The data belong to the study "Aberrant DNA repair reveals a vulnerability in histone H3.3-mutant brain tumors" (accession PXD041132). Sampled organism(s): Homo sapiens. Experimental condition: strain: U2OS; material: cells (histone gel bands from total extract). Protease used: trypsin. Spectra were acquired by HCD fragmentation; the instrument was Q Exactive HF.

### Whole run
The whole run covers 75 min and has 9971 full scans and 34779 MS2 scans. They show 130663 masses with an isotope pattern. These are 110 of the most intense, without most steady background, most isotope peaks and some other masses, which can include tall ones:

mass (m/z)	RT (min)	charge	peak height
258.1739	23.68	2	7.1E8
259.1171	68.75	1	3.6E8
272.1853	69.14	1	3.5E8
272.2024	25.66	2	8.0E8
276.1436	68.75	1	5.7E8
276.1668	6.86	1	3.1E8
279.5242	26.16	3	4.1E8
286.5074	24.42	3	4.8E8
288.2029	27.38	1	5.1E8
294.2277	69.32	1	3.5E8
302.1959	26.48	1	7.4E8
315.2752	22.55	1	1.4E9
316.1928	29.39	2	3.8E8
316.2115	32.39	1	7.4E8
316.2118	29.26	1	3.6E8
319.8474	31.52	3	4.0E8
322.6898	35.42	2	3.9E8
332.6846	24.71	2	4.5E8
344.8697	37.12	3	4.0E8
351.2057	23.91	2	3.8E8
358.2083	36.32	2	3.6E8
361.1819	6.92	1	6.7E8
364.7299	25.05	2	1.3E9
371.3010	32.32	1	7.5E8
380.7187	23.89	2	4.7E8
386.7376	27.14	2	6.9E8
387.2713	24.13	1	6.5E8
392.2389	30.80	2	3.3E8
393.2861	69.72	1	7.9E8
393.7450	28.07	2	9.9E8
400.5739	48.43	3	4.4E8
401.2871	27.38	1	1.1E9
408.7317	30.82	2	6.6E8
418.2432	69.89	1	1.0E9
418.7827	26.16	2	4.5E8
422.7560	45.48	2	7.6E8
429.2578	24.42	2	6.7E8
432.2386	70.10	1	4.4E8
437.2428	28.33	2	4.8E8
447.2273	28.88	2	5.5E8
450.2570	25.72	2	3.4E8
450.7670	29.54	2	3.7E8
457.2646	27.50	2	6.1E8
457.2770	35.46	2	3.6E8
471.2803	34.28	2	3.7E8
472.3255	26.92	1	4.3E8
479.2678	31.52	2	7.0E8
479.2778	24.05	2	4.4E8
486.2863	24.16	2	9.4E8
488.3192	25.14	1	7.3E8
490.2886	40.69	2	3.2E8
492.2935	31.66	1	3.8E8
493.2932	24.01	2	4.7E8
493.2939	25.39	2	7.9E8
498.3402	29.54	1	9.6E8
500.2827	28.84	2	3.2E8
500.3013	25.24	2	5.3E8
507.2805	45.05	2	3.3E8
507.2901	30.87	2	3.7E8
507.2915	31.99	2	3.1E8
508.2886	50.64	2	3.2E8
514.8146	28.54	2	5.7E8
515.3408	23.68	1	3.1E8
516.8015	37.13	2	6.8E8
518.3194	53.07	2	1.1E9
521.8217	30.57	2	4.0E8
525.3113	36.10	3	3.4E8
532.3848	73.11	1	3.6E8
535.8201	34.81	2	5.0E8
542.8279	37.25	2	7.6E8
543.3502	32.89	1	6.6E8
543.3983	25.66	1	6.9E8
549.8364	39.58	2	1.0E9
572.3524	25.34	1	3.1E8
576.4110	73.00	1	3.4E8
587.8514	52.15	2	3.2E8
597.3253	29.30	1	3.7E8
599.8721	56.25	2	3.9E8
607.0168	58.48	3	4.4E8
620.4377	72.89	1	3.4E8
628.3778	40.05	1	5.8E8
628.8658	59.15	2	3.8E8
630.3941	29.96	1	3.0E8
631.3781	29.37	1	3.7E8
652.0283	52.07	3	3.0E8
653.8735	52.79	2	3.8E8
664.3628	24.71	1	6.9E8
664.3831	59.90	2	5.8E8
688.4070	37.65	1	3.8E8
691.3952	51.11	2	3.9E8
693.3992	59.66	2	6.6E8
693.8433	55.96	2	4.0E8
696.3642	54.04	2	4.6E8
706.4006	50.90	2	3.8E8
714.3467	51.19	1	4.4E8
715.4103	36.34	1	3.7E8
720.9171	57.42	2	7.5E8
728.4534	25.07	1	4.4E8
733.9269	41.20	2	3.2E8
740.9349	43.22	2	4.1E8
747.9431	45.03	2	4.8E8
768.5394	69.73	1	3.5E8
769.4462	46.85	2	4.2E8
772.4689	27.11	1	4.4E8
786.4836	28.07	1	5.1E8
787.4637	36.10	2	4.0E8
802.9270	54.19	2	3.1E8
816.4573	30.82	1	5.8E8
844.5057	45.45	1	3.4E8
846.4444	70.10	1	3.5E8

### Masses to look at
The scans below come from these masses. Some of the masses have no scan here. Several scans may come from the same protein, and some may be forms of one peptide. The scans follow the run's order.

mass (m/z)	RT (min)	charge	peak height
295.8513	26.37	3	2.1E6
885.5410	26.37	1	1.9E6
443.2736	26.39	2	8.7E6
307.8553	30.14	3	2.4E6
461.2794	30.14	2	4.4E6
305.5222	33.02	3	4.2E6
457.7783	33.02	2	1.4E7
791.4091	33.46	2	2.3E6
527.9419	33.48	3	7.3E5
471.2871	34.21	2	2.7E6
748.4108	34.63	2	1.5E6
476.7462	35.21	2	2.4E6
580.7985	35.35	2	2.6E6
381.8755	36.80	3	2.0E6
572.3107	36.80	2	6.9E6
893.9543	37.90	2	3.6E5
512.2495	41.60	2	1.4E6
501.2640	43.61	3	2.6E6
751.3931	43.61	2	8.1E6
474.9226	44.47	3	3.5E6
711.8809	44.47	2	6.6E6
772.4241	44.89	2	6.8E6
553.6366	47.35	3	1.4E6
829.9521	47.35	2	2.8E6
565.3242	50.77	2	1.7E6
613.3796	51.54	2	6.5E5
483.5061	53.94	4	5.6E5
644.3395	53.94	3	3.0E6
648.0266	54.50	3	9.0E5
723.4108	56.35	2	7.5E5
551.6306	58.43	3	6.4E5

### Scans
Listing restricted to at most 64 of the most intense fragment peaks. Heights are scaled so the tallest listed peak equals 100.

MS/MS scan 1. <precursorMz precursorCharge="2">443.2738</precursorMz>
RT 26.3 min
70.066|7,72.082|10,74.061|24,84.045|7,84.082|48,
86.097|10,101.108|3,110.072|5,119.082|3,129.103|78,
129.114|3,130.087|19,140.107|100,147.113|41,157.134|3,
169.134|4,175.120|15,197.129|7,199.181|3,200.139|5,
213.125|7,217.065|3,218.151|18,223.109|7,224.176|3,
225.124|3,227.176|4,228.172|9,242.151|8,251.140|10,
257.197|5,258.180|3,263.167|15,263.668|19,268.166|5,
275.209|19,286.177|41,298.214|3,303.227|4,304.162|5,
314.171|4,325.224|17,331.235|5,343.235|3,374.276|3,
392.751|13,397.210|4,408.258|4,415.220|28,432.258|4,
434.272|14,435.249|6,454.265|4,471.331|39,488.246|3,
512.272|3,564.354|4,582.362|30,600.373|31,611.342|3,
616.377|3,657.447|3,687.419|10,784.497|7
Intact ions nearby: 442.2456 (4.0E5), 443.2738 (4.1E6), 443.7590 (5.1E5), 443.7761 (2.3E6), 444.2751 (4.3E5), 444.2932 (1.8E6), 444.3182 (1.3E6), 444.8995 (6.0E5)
Fragment annotation:
y1 147.113
y2 275.209
y3 374.276
y4 471.331
y5 600.373
y6 784.497
y6²⁺ 392.751
b2 286.177
b3 415.220
b4 512.272
b5 611.342
y1-H2O 129.103
y1-NH3 130.087
y2-H2O 257.197
y5-H2O 582.362
b2-H2O 268.166
b3-H2O 397.210
a1 74.061
a2 258.180
precursor-H2O²⁺ 434.272
internal PV-CO 169.134
internal PV 197.129
internal VK 228.172
internal K(prop)E 314.171
internal PVK 325.224
internal EPVK 454.265
immonium P 70.066
immonium V 72.082
immonium E-H2O 84.045
immonium K-NH3 84.082
immonium K 101.108
Best match: TK(prop)EPVKK, 90%
Source protein: Heterogeneous nuclear ribonucleoprotein D0 (HNRNPD, Q14103)

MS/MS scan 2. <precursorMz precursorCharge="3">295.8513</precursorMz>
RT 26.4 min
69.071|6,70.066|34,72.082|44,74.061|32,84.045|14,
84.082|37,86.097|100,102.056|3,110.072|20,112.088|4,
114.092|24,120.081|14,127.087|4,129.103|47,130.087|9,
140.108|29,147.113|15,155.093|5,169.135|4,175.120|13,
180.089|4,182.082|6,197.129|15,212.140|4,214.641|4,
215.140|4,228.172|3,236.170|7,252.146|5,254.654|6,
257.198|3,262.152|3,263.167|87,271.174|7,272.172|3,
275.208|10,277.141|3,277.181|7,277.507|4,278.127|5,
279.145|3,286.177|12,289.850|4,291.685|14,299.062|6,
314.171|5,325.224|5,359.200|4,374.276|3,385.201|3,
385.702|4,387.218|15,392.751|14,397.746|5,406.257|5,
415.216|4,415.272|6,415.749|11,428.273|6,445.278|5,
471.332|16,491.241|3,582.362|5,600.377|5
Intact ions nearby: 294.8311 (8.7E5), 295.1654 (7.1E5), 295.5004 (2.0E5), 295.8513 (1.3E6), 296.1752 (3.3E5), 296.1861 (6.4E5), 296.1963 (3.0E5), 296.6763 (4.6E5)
The same neutral mass as scan 1, in a different charge state and at about the same time. The peaks in common include that scan's b2, b3, y1, y2, y3, y4, y5 and y6²⁺.
Fragment annotation:
y1 147.113
y1²⁺ 74.061
y2 275.208
y3 374.276
y4 471.332
y4²⁺ 236.170
y5 600.377
y6²⁺ 392.751
b2 286.177
b3 415.216
y1-H2O 129.103
y1-NH3 130.087
y2-H2O 257.198
y5-H2O 582.362
y5-H2O²⁺ 291.685
a3 387.218
precursor-H2O³⁺ 289.850
internal PVK 325.224
immonium P 70.066
immonium V 72.082
immonium E-H2O 84.045
immonium K-NH3 84.082
immonium E 102.056
Best match: TK(prop)EPVKK, 90%
Source protein: Heterogeneous nuclear ribonucleoprotein D0 (HNRNPD, Q14103)

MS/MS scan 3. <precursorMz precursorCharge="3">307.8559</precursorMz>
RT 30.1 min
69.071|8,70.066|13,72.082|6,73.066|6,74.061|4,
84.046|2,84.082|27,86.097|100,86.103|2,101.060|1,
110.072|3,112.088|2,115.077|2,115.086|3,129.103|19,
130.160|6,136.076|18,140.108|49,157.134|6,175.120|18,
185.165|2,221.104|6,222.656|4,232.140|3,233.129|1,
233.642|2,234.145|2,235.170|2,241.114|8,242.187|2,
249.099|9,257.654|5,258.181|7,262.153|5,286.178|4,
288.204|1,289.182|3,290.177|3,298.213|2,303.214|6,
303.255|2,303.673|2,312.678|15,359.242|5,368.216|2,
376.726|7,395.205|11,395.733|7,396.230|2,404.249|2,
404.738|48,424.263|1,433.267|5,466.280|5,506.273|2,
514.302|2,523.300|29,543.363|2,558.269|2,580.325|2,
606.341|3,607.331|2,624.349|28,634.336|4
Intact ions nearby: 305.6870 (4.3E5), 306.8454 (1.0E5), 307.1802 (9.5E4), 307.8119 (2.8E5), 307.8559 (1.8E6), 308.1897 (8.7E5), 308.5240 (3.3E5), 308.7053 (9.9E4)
Fragment annotation:
y1 175.120
y2 303.214
y3 466.280
y3²⁺ 233.642
y4 523.300
y4²⁺ 262.153
y5 624.349
y5²⁺ 312.678
y6²⁺ 404.738
b2 298.213
y4-NH3 506.273
y5-H2O 606.341
y5-H2O²⁺ 303.673
y6-H2O²⁺ 395.733
y6-NH3²⁺ 396.230
internal K(prop)T-CO 258.181
internal K(prop)T 286.178
immonium T 74.061
immonium K-NH3 84.082
immonium L/I 86.097
immonium R-NH3 112.088
immonium Y 136.076
Best match: IK(prop)TGYKR, 90%
Source protein: Non-selective voltage-gated ion channel VDAC1 (VDAC1, P21796)

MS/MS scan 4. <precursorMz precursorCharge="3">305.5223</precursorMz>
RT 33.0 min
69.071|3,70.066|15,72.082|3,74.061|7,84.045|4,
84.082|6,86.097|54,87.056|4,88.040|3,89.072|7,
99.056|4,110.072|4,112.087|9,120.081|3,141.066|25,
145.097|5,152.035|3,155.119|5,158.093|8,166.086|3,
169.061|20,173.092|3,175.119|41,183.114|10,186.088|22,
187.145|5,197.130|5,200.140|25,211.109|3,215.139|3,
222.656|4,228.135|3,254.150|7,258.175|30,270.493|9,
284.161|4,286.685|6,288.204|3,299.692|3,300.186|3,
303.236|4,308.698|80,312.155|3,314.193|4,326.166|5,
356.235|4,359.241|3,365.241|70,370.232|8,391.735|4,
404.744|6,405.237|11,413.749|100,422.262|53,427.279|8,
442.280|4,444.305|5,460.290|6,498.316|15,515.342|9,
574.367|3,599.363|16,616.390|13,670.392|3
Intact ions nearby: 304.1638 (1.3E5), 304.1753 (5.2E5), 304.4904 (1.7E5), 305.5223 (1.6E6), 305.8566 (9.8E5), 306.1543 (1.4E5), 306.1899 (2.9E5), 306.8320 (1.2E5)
Fragment annotation:
y1 175.119
y3 444.305
y3²⁺ 222.656
y4 515.342
y4²⁺ 258.175
y5 616.390
y5²⁺ 308.698
y6²⁺ 365.241
y7²⁺ 422.262
b2 186.088
y2-NH3 314.193
y3-NH3 427.279
y4-NH3 498.316
y5-NH3 599.363
y5-H2O²⁺ 299.692
y5-NH3²⁺ 300.186
y6-H2O²⁺ 356.235
y7-NH3²⁺ 413.749
b2-NH3 169.061
a2 158.093
internal TA-CO 145.097
internal TA 173.092
internal IT-CO 187.145
internal IT-H2O 197.130
internal NI-CO 200.140
internal IT 215.139
internal NI 228.135
internal TAIR 442.280
immonium T 74.061
immonium L/I 86.097
immonium N 87.056
immonium R-NH3 112.087
Best match: ANITAIRR, 99%
Source protein: T-complex protein 1 subunit gamma (CCT3, P49368)

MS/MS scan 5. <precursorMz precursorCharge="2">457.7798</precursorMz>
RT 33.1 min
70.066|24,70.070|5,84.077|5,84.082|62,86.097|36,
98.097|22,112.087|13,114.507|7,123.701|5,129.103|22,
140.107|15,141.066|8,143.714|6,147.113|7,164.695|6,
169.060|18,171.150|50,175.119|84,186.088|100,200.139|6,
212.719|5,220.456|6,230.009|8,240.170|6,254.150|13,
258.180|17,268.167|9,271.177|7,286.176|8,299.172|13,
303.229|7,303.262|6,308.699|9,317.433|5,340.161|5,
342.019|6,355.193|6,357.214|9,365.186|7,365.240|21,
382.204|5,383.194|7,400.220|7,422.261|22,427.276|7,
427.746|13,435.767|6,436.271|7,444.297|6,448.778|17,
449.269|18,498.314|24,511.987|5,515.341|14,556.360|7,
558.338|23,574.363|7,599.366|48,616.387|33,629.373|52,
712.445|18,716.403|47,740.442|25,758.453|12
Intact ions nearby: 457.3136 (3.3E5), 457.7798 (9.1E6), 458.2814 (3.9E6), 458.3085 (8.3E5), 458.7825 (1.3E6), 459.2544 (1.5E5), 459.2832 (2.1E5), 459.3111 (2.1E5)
Same neutral mass as scan 4, at another charge and at about the same time. The peaks in common include that scan's b2, y1, y4, y5, y5²⁺, y6²⁺ and y7²⁺.
Fragment annotation:
y1 175.119
y4 515.341
y5 616.387
y5²⁺ 308.699
y6²⁺ 365.240
y7²⁺ 422.261
b2 186.088
b3 299.172
b4 400.220
b7 740.442
y3-NH3 427.276
y4-NH3 498.314
y5-NH3 599.366
y6-NH3 712.445
b2-NH3 169.060
b4-H2O 382.204
b4-NH3 383.194
a3 271.177
precursor-H2O²⁺ 448.778
precursor-NH3²⁺ 449.269
internal ITA-H2O 268.167
internal ITA 286.176
immonium L/I 86.097
immonium R-NH3 112.087
Best match: ANITAIRR, 99%
Source protein: T-complex protein 1 subunit gamma (CCT3, P49368)

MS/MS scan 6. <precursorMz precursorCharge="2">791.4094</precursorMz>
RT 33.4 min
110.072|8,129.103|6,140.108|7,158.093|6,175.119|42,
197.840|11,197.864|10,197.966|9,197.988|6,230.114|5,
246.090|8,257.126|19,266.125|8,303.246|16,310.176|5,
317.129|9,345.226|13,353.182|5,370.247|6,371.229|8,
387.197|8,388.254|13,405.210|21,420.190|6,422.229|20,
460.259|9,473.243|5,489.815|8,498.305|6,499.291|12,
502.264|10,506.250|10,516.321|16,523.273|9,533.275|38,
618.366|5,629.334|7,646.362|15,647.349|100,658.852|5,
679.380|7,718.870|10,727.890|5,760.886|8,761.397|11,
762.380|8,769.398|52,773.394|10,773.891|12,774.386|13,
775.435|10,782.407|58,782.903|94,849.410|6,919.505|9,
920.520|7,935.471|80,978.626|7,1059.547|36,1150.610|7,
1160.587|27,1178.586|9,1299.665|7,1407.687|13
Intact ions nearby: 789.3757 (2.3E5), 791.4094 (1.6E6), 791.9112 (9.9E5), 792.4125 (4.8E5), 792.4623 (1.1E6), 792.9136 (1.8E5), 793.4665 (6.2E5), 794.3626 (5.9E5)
Fragment annotation:
y1 175.119
y6 647.349
y7 762.380
y8 849.410
y10 1059.547
y11 1160.587
y12²⁺ 658.852
b3 266.125
b4 422.229
b5 523.273
b9 935.471
b12 1178.586
b14 1407.687
y1-NH3 158.093
y3-NH3 387.197
y6-H2O 629.334
y9-NH3²⁺ 473.243
y12-NH3 1299.665
y13-NH3²⁺ 718.870
b5-NH3 506.250
precursor-H2O²⁺ 782.407
precursor-NH3²⁺ 782.903
internal TQ 230.114
immonium H 110.072
Best match: AGHRTPLSDSGVTQR, 99%
Source protein: tRNA N6-adenosine threonylcarbamoyltransferase (OSGEP, Q9NPF4)

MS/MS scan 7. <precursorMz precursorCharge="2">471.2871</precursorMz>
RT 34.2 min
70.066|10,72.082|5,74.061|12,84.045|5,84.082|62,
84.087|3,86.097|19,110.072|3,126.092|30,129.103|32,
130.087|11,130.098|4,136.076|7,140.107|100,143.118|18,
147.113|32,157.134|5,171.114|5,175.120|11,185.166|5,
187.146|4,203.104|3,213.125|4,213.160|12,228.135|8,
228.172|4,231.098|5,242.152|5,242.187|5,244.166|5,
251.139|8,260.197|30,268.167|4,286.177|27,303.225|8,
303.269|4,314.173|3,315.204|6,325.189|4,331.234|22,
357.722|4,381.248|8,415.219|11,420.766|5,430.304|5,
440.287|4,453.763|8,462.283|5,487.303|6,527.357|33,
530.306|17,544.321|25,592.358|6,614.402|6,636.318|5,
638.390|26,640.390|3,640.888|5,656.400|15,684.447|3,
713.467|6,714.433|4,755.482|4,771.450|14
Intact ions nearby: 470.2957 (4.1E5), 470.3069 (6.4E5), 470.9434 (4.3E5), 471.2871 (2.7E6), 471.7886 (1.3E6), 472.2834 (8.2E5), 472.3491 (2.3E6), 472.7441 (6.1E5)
Relative to scan 1, the neutral mass is about 56.03 Da heavier. Shared peaks include scan 1's b2, b3 and y1. Shifted by that mass, divided by the ion's charge: scan 1's y2 to 331.234, y3 to 430.304, y4 to 527.357, y5 to 656.400, y6²⁺ to 420.766.
Fragment annotation:
y1 147.113
y2 331.234
y3 430.304
y4 527.357
y5 656.400
y6²⁺ 420.766
b2 286.177
b3 415.219
y1-H2O 129.103
y1-NH3 130.087
y5-H2O 638.390
b2-H2O 268.167
a1 74.061
precursor-H2O²⁺ 462.283
internal PVK(prop) 381.248
immonium P 70.066
immonium V 72.082
immonium E-H2O 84.045
immonium K-NH3 84.082
Best match: TK(prop)EPVK(prop)K, 90%
Source protein: Heterogeneous nuclear ribonucleoprotein D0 (HNRNPD, Q14103)

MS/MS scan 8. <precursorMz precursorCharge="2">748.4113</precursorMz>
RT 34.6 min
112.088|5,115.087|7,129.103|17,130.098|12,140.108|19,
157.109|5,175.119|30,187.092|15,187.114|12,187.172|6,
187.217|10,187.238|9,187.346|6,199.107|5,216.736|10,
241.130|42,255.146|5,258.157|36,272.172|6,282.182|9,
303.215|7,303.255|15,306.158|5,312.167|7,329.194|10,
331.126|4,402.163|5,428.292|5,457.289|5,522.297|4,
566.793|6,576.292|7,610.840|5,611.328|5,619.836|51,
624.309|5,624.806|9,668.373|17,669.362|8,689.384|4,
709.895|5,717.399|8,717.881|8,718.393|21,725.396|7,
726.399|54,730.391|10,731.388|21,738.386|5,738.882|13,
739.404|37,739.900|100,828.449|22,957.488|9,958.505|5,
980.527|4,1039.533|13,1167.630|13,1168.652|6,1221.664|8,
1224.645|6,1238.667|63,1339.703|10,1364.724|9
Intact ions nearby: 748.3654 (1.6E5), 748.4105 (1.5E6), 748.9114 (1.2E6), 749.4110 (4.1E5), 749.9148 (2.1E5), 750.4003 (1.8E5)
Fragment annotation:
y1 175.119
y2 272.172
y3 329.194
y4 457.289
y7 828.449
y8 957.488
y10 1238.667
y10²⁺ 619.836
b2 258.157
b5 668.373
b6 725.396
b8 1039.533
b9 1167.630
b10 1224.645
y1-H2O 157.109
y2-NH3 255.146
y3-NH3 312.167
y10-NH3²⁺ 611.328
b2-NH3 241.130
precursor-H2O²⁺ 739.404
precursor-NH3²⁺ 739.900
internal PK(prop) 282.182
immonium R-NH3 112.088
Best match: TRPK(prop)EGWQKGPR, 90%
Source protein: DAZ-associated protein 1 (DAZAP1, Q96EP5)

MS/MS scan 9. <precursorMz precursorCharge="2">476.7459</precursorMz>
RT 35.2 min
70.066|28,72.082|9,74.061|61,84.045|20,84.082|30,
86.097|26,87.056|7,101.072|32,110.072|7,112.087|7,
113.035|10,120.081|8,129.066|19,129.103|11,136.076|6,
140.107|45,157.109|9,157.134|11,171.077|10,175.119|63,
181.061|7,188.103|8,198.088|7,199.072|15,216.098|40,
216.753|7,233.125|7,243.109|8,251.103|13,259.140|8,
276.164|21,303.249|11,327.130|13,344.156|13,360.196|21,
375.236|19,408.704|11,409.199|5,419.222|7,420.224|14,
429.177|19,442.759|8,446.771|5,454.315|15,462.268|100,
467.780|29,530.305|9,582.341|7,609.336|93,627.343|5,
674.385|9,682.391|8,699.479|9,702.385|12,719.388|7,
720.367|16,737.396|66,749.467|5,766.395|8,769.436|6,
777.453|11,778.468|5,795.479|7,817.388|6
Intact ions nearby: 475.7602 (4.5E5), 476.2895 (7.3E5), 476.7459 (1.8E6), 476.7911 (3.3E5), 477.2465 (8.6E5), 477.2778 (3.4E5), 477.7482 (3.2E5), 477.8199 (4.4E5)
Fragment annotation:
y1 175.119
y2 276.164
y3 375.236
y4 462.268
y5 609.336
y6 737.396
b2 216.098
b3 344.156
y1-H2O 157.109
y2-NH3 259.140
y6-H2O 719.388
y6-NH3 720.367
y6-H2O²⁺ 360.196
b2-H2O 198.088
b2-NH3 199.072
b3-NH3 327.130
a1 74.061
a2 188.103
internal NQ 243.109
immonium V 72.082
immonium Q-NH3 84.045
immonium N 87.056
immonium Q 101.072
immonium R-NH3 112.087
immonium F 120.081
Best match: TNQFSVTR, 99%
Source protein: Endoplasmic reticulum-Golgi intermediate compartment protein 3 (ERGIC3, Q9Y282)

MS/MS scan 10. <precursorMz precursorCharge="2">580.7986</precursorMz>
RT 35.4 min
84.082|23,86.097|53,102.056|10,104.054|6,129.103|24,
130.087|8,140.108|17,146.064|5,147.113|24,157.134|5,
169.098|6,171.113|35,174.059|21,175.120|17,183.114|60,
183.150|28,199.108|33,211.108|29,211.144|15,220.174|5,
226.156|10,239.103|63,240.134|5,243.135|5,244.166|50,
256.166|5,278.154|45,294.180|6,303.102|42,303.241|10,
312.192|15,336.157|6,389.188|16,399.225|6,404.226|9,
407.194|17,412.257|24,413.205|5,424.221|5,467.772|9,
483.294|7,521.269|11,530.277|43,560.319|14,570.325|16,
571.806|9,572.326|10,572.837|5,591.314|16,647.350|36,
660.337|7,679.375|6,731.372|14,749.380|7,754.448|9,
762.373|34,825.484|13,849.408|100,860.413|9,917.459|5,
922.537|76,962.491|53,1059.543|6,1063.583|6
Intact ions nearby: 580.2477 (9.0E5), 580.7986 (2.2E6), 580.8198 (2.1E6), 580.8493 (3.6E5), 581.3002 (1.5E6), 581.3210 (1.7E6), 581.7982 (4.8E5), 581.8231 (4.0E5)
Relative to scan 6, the neutral mass is about 421.22 Da lighter. Shared peaks include scan 6's y1, y6, y7, y8 and y10.
Fragment annotation:
y1 175.120
y3 404.226
y5 560.319
y6 647.350
y7 762.373
y8 849.408
y9 962.491
y10 1059.543
y10²⁺ 530.277
b2 199.108
b3 312.192
b4 399.225
y10-H2O²⁺ 521.269
b3-H2O 294.180
a2 171.113
internal PLSD 413.205
immonium L/I 86.097
Best match: TPLSDSGVTQR, 99%
Source protein: tRNA N6-adenosine threonylcarbamoyltransferase (OSGEP, Q9NPF4)

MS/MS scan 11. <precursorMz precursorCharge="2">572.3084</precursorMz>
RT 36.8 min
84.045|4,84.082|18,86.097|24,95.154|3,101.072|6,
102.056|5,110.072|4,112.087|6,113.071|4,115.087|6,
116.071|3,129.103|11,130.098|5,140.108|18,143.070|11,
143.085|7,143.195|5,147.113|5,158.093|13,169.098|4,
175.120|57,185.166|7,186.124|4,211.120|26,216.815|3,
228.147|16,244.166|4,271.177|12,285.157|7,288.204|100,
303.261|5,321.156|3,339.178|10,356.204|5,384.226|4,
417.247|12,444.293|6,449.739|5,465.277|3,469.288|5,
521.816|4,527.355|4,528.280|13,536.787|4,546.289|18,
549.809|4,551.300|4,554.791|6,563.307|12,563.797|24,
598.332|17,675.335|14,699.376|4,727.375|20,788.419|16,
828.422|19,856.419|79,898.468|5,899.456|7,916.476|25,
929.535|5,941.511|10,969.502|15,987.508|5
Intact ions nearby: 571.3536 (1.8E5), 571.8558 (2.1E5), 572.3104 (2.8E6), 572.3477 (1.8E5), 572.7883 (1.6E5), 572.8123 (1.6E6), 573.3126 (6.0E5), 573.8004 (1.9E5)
Fragment annotation:
y1 175.120
y2 288.204
y3 417.247
y4 546.289
y5 675.335
y6 788.419
y7 916.476
y8²⁺ 536.787
b2 228.147
b3 356.204
b4 469.288
b5 598.332
b6 727.375
b7 856.419
b8 969.502
y1-NH3 158.093
y2-NH3 271.177
y4-H2O 528.280
y7-H2O 898.468
y7-NH3 899.456
y7-H2O²⁺ 449.739
b2-NH3 211.120
b3-NH3 339.178
a6 699.376
a7 828.422
a8 941.511
precursor-H2O²⁺ 563.307
precursor-NH3²⁺ 563.797
immonium E-H2O 84.045
immonium L/I 86.097
immonium Q 101.072
immonium E 102.056
immonium R-NH3 112.087
Best match: ARQLEEELR, 99%
Source protein: Isoform 2 of Tropomyosin beta chain (TPM2, P07951-2) (or a close relative)

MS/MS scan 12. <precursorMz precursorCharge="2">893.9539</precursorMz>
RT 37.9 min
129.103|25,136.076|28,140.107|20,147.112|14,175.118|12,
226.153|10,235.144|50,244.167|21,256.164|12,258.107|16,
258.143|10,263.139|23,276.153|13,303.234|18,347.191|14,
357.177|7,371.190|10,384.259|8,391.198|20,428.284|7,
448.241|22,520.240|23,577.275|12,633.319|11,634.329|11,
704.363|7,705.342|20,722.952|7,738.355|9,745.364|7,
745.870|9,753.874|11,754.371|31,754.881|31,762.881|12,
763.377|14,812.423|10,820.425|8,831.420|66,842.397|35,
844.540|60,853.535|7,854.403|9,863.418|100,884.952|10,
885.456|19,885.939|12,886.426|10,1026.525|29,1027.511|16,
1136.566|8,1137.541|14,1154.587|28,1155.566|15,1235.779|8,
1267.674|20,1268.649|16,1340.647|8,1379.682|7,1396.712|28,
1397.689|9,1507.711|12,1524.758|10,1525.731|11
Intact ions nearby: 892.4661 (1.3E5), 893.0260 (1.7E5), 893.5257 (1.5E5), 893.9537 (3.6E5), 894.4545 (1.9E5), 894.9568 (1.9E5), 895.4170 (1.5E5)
Fragment annotation:
y1 147.112
y2 276.153
y3 347.191
y4 448.241
y5 577.275
y6 705.342
y7 842.397
y8 1026.525
y9 1154.587
y10 1267.674
y10²⁺ 634.329
y11 1396.712
y12 1524.758
y12²⁺ 762.881
y13²⁺ 812.423
b2 263.139
b3 391.198
b4 520.240
b5 633.319
y1-H2O 129.103
y2-H2O 258.143
y9-H2O 1136.566
y9-NH3 1137.541
y11-NH3 1379.682
y12-NH3 1507.711
y12-H2O²⁺ 753.874
y12-NH3²⁺ 754.371
a2 235.144
precursor-H2O²⁺ 884.952
precursor-NH3²⁺ 885.456
internal QE 258.107
internal VQE 357.177
internal QEL 371.190
immonium Y 136.076
y12²⁺ 13C 763.377
Best match: YVQELQK(prop)HQETAEK, 90%
Source protein: Follistatin-related protein 1 (FSTL1, Q12841)

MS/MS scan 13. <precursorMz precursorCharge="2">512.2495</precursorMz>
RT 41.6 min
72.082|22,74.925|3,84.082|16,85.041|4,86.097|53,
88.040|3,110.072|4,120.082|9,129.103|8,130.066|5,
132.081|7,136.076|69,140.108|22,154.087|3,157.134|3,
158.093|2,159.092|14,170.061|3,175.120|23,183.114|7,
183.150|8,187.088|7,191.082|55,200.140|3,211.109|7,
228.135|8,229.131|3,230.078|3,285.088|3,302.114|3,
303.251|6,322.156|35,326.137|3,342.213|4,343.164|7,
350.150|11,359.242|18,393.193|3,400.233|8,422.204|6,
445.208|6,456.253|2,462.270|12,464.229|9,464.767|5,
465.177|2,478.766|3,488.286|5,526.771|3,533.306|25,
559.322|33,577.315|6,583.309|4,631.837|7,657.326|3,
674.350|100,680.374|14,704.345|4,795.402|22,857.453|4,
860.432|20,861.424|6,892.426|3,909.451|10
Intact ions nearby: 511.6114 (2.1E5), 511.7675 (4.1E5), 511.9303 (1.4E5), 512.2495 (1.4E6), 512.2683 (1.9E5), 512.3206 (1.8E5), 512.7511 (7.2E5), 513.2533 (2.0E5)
Fragment annotation:
y1 175.120
y2 359.242
y3 488.286
y4 559.322
y5 674.350
y6 860.432
b2 350.150
b3 465.177
y1-NH3 158.093
y2-NH3 342.213
y5-NH3 657.326
y6-NH3²⁺ 422.204
a2 322.156
internal WD 302.114
immonium D 88.040
immonium Y 136.076
immonium W 159.092
Best match: YWDAEK(prop)R, 90%
Source protein: Aspartate aminotransferase, cytoplasmic (GOT1, P17174)

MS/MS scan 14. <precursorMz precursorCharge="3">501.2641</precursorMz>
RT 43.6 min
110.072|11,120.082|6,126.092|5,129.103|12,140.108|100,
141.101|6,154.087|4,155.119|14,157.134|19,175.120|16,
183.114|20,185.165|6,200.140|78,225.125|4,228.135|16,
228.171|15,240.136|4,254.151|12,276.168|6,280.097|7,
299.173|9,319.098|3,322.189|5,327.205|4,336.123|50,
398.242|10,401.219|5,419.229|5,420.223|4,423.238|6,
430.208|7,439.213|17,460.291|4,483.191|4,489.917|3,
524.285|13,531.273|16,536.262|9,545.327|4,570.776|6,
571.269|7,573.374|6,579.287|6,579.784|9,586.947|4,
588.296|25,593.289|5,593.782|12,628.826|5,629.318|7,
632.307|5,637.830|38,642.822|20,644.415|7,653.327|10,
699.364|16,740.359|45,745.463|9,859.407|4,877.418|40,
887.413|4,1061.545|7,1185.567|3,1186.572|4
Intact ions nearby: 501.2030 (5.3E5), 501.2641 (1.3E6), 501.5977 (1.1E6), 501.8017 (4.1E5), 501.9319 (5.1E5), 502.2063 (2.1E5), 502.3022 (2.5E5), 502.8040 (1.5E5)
Fragment annotation:
y1 175.120
y2 276.168
y3 423.238
y4 524.285
y5 653.327
y6 740.359
y7 877.418
y7²⁺ 439.213
y8 1061.545
y8²⁺ 531.273
y9²⁺ 588.296
y10²⁺ 637.830
b2 228.135
b3 327.205
y7-H2O 859.407
y7-H2O²⁺ 430.208
y9-H2O²⁺ 579.287
y9-NH3²⁺ 579.784
y10-H2O²⁺ 628.826
y10-NH3²⁺ 629.318
a2 200.140
internal NK(prop) 299.173
internal K(prop)H 322.189
internal VNK(prop) 398.242
immonium H 110.072
immonium F 120.082
Best match: NLVNK(prop)HSETFTR, 90%
Source protein: COP9 signalosome complex subunit 3 (COPS3, Q9UNS2)

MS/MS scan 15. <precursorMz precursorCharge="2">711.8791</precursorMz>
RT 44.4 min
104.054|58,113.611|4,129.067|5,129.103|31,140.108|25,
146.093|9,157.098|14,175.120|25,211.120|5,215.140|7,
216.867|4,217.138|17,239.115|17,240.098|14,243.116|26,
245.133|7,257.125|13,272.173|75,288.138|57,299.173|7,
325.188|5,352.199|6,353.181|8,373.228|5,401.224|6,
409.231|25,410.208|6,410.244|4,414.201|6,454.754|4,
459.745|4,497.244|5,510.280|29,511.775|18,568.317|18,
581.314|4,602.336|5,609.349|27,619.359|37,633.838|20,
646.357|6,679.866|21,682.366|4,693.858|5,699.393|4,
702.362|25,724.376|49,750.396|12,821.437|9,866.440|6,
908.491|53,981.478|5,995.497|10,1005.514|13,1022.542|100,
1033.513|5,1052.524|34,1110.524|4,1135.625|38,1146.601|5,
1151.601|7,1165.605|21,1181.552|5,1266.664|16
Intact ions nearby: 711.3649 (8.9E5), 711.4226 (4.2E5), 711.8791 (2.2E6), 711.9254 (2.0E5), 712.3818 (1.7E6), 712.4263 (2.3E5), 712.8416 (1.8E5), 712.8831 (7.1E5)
Fragment annotation:
y1 175.120
y2 272.173
y3 409.231
y4 510.280
y5 609.349
y6 724.376
y7 908.491
y7²⁺ 454.754
y8 1022.542
y8²⁺ 511.775
y9 1135.625
y9²⁺ 568.317
y10 1266.664
y10²⁺ 633.838
b2 157.098
b3 288.138
b4 401.224
b6 699.393
b10 1151.601
y8-NH3 1005.514
b6-NH3 682.366
a2 129.103
a4 373.228
internal TH-CO 211.120
internal MI-CO 217.138
internal TH 239.115
internal MI 245.133
internal NK(prop) 299.173
internal NK(prop)D 414.201
immonium M 104.054
Best match: GVMINK(prop)DVTHPR, 90%
Source protein: T-complex protein 1 subunit gamma (CCT3, P49368)

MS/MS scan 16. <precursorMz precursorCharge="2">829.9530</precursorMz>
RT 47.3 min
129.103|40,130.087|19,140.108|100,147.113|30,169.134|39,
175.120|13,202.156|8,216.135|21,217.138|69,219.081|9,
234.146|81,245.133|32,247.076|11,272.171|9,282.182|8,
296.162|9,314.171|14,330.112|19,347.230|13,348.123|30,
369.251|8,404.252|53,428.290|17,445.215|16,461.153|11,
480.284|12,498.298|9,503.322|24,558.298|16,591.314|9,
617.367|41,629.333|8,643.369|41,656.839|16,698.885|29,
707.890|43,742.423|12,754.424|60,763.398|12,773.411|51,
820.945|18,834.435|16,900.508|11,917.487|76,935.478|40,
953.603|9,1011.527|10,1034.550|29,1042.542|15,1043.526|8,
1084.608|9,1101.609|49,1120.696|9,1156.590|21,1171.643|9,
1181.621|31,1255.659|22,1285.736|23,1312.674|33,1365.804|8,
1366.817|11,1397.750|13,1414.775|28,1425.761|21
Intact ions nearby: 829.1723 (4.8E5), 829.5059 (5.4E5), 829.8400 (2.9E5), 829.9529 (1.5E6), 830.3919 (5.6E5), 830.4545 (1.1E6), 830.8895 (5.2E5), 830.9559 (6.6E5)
Fragment annotation:
y1 147.113
y2 234.146
y3 347.230
y4 404.252
y5 503.322
y6 617.367
y7 754.424
y8 917.487
y9 1101.609
y10 1285.736
y10²⁺ 643.369
y11 1414.775
y11²⁺ 707.890
y12²⁺ 773.411
b2 245.133
b4 558.298
b5 742.423
b7 1042.542
b8 1156.590
b9 1255.659
b10 1312.674
b10²⁺ 656.839
b11 1425.761
y1-H2O 129.103
y1-NH3 130.087
y2-H2O 216.135
y11-NH3 1397.750
y11-H2O²⁺ 698.885
a2 217.138
precursor-H2O²⁺ 820.945
internal EK(prop)-H2O 296.162
internal EK(prop) 314.171
internal K(prop)K(prop) 369.251
internal MEK(prop) 445.215
internal EK(prop)K(prop)-H2O 480.284
internal EK(prop)K(prop) 498.298
internal MEK(prop)K(prop) 629.333
Best match: IMEK(prop)K(prop)YHNVGLSK, 90%
Source protein: Heterogeneous nuclear ribonucleoprotein D0 (HNRNPD, Q14103)

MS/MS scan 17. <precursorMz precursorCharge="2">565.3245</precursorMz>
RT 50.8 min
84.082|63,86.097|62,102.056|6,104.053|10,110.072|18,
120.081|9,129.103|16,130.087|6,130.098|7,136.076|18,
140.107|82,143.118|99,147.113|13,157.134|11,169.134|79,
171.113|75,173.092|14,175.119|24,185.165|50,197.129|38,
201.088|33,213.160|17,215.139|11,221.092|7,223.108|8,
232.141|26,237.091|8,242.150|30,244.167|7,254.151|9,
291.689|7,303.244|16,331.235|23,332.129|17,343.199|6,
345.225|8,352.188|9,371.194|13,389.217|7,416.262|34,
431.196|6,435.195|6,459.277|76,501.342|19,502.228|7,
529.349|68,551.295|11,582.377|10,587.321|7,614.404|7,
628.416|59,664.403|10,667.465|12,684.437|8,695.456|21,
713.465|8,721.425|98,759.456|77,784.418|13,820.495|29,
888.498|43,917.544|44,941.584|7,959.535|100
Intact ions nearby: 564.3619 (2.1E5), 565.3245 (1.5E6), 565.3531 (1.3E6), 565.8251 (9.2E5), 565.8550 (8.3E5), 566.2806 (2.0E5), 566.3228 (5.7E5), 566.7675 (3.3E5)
Fragment annotation:
y1 175.119
y2 232.141
y3 416.262
y4 529.349
y5 628.416
y6 759.456
y7 888.498
y8 959.535
b2 171.113
b3 242.150
b4 371.194
a2 143.118
a4 343.199
internal AE-CO 173.092
internal VL-CO 185.165
internal AE 201.088
internal VL 213.160
internal AEM 332.129
internal VAEM 431.196
immonium L/I 86.097
immonium E 102.056
immonium M 104.053
Best match: AVAEMVLK(prop)GR, 90%
Source protein: FAD-dependent oxidoreductase domain-containing protein 1 (FOXRED1, Q96CU9)

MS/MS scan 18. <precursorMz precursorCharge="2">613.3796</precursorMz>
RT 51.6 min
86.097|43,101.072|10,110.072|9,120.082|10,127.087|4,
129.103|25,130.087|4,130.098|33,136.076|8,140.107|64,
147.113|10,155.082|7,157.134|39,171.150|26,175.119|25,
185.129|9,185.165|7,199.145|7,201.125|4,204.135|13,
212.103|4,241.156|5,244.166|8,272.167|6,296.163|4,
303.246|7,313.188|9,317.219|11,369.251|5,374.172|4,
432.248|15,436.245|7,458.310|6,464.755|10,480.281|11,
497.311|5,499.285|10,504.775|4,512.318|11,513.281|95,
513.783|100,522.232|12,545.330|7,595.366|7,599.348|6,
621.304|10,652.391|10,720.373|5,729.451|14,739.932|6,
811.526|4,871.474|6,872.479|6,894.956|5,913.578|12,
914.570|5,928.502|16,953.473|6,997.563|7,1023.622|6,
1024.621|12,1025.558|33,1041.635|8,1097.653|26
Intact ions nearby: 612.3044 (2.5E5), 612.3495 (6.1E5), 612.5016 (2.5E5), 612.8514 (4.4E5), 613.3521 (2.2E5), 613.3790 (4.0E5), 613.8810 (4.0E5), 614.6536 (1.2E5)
Fragment annotation:
y1 147.113
y2 204.135
y3 317.219
y4 432.248
y5 545.330
y6 729.451
y7 913.578
y8 1041.635
b2 185.129
b3 313.188
b4 497.311
y1-H2O 129.103
y1-NH3 130.087
y8-H2O 1023.622
y8-NH3 1024.621
y8-H2O²⁺ 512.318
b3-NH3 296.163
b4-NH3 480.281
a2 157.134
immonium L/I 86.097
immonium Q 101.072
Best match: AIQK(prop)K(prop)IDLGK, 90%
Source protein: Endoplasmic reticulum-Golgi intermediate compartment protein 3 (ERGIC3, Q9Y282)

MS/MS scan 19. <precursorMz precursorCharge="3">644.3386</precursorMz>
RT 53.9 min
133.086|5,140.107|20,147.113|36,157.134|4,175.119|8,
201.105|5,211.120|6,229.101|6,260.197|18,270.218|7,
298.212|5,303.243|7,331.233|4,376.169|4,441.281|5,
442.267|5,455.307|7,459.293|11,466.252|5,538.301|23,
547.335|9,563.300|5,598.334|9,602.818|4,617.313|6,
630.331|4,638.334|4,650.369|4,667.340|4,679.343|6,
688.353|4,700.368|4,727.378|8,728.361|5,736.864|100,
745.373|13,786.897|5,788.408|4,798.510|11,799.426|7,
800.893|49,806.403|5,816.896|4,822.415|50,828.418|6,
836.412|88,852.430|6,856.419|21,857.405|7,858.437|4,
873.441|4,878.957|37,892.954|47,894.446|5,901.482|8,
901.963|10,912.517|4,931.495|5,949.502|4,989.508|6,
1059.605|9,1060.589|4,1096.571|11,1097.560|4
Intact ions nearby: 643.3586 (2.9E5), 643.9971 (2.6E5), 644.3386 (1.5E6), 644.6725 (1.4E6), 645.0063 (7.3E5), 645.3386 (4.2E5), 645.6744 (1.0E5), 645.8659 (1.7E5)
Against scan 11, the neutral mass is about 787.39 Da heavier. The peaks in common include that scan's b5, b6 and b7.
Fragment annotation:
y1 147.113
y2 260.197
y3 331.233
y4 459.293
y7 806.403
y9²⁺ 538.301
y10²⁺ 602.818
y11²⁺ 667.340
y13²⁺ 788.408
y14²⁺ 852.430
b5 598.334
b6 727.378
b7 856.419
b9²⁺ 563.300
b11²⁺ 679.343
b12²⁺ 736.864
b13²⁺ 800.893
b14²⁺ 836.412
b15²⁺ 892.954
y4-H2O 441.281
y4-NH3 442.267
b2-NH3 211.120
a7 828.418
precursor-H2O³⁺ 638.334
Best match: ARQLEEELRTMDQALK, 99%
Source protein: Isoform 2 of Tropomyosin beta chain (TPM2, P07951-2) (or a close relative)

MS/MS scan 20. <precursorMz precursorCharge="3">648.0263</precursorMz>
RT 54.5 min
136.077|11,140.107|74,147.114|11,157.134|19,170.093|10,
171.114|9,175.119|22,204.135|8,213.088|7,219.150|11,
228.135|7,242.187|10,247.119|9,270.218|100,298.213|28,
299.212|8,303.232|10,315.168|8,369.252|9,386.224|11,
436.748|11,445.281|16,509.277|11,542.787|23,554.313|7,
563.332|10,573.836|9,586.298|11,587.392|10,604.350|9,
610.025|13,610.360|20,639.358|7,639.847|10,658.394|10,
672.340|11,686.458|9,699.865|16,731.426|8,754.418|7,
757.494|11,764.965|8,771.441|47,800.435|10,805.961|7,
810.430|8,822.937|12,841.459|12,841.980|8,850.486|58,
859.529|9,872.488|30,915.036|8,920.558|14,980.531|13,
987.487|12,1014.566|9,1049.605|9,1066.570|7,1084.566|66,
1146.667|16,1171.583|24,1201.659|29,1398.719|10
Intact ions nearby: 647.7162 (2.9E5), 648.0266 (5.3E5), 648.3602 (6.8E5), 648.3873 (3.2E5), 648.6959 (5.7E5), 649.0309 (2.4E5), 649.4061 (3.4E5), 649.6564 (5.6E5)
Fragment annotation:
y1 175.119
y6 771.441
y6²⁺ 386.224
y7 872.488
y7²⁺ 436.748
y9 1084.566
y9²⁺ 542.787
y10 1171.583
y10²⁺ 586.298
y13 1398.719
y13²⁺ 699.865
y15²⁺ 822.937
b2 298.213
b3 445.281
b6 658.394
y6-NH3 754.418
y9-H2O 1066.570
a1 157.134
a2 270.218
internal GL 171.114
internal PD 213.088
internal GGL 228.135
internal KI 242.187
internal GGLS 315.168
Best match: K(prop)IFVGGLSPDTPEEKIR, 90%
Source protein: Heterogeneous nuclear ribonucleoprotein D0 (HNRNPD, Q14103)

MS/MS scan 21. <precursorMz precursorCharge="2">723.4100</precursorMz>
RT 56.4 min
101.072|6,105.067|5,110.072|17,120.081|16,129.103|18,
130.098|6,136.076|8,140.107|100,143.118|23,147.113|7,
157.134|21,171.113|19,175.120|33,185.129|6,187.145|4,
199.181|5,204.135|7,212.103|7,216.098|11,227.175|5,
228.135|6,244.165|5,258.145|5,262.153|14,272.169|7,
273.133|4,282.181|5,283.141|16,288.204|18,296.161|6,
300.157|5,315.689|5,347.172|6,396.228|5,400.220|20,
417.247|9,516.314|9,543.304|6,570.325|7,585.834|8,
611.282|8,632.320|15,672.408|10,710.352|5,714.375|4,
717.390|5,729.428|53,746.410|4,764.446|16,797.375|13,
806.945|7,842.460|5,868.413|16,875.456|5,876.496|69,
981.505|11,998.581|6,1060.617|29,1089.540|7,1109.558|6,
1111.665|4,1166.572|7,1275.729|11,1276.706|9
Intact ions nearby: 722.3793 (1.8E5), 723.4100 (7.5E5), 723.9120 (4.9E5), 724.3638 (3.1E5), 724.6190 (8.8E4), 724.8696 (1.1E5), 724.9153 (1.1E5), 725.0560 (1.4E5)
Fragment annotation:
y1 175.120
y2 288.204
y3 417.247
y4 516.314
y6 672.408
y7 729.428
y8 876.496
y9 1060.617
b2 171.113
b3 258.145
b5 570.325
b6 717.390
y3-NH3 400.220
y10-H2O²⁺ 585.834
a2 143.118
internal SQ 216.098
immonium Q 101.072
immonium F 120.081
Best match: AVSQK(prop)FGGVVELR, 90%
Source protein: Ribose-5-phosphate isomerase (RPIA, P49247)

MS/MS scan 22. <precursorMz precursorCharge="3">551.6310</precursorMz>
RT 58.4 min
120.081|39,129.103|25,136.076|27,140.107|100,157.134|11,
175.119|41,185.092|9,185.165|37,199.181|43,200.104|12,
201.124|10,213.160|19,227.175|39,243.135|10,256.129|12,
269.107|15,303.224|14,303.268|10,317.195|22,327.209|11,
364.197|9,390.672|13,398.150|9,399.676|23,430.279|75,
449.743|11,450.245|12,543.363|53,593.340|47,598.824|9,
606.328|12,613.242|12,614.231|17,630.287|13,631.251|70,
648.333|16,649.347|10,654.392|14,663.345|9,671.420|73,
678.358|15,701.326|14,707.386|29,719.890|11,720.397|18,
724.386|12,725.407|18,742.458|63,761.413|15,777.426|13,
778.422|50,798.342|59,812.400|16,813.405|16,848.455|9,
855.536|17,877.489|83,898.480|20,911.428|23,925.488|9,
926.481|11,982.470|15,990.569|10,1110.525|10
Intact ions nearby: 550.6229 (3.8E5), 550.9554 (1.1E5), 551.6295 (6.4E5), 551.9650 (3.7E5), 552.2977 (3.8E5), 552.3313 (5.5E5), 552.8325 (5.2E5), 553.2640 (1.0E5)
Fragment annotation:
y1 175.119
y3 317.195
y4 430.279
y5 543.363
y6 671.420
y7 742.458
y8 855.536
b2 269.107
b3 398.150
b5 614.231
b6 798.342
b6²⁺ 399.676
b7 911.428
b8 982.470
b9 1110.525
y6-NH3 654.392
b6-H2O²⁺ 390.672
Best match: HMESEK(prop)LAQILAAR, 90%
Source protein: Deubiquitinase OTUD6B (OTUD6B, Q8N6M0)

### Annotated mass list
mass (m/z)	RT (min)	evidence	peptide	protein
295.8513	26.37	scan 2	TK(prop)EPVKK	HNRNPD
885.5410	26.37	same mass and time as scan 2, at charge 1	TK(prop)EPVKK	HNRNPD
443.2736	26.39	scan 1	TK(prop)EPVKK	HNRNPD
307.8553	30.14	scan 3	IK(prop)TGYKR	VDAC1
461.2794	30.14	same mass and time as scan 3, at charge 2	IK(prop)TGYKR	VDAC1
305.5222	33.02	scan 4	ANITAIRR	CCT3
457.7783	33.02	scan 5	ANITAIRR	CCT3
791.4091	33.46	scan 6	AGHRTPLSDSGVTQR	OSGEP
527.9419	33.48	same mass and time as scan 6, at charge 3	AGHRTPLSDSGVTQR	OSGEP
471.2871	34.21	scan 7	TK(prop)EPVK(prop)K	HNRNPD
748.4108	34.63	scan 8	TRPK(prop)EGWQKGPR	DAZAP1
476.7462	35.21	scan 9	TNQFSVTR	ERGIC3
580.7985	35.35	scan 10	TPLSDSGVTQR	OSGEP
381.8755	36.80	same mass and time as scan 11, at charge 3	ARQLEEELR	TPM2 (or a close relative)
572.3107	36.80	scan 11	ARQLEEELR	TPM2 (or a close relative)
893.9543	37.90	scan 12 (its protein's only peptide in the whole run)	YVQELQK(prop)HQETAEK	FSTL1 (rests on one peptide)
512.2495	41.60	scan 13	YWDAEK(prop)R	GOT1
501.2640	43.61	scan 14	NLVNK(prop)HSETFTR	COPS3
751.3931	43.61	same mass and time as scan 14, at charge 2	NLVNK(prop)HSETFTR	COPS3
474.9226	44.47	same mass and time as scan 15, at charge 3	GVMINK(prop)DVTHPR	CCT3
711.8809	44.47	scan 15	GVMINK(prop)DVTHPR	CCT3
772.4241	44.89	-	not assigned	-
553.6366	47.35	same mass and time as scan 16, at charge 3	IMEK(prop)K(prop)YHNVGLSK	HNRNPD
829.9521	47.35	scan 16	IMEK(prop)K(prop)YHNVGLSK	HNRNPD
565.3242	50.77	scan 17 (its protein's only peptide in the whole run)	AVAEMVLK(prop)GR	FOXRED1 (rests on one peptide)
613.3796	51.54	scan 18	AIQK(prop)K(prop)IDLGK	ERGIC3
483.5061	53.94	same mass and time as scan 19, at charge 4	ARQLEEELRTMDQALK	TPM2 (or a close relative)
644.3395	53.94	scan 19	ARQLEEELRTMDQALK	TPM2 (or a close relative)
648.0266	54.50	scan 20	K(prop)IFVGGLSPDTPEEKIR	HNRNPD
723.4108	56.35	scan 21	AVSQK(prop)FGGVVELR	RPIA
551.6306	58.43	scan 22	HMESEK(prop)LAQILAAR	OTUD6B

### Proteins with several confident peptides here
- Scans 1, 2, 7, 16 and 20: 3 peptides of Heterogeneous nuclear ribonucleoprotein D0 (HNRNPD, Q14103). These scans cover residues 177-199 and 239-251 of its 355 residues.
- Scans 4, 5 and 15: 2 peptides of T-complex protein 1 subunit gamma (CCT3, P49368). These scans cover residues 217-228 and 307-314 of its 545 residues.
- Scans 6 and 10: 2 peptides of tRNA N6-adenosine threonylcarbamoyltransferase (OSGEP, Q9NPF4). These scans cover residues 309-323 of its 335 residues.
- Scans 9 and 18: 2 peptides of Endoplasmic reticulum-Golgi intermediate compartment protein 3 (ERGIC3, Q9Y282). These scans cover residues 297-304 and 372-381 of its 383 residues.
- Scans 11 and 19: 2 peptides of Isoform 2 of Tropomyosin beta chain (TPM2, P07951-2). These scans cover residues 190-205 of its 284 residues. Each could also come from a close relative.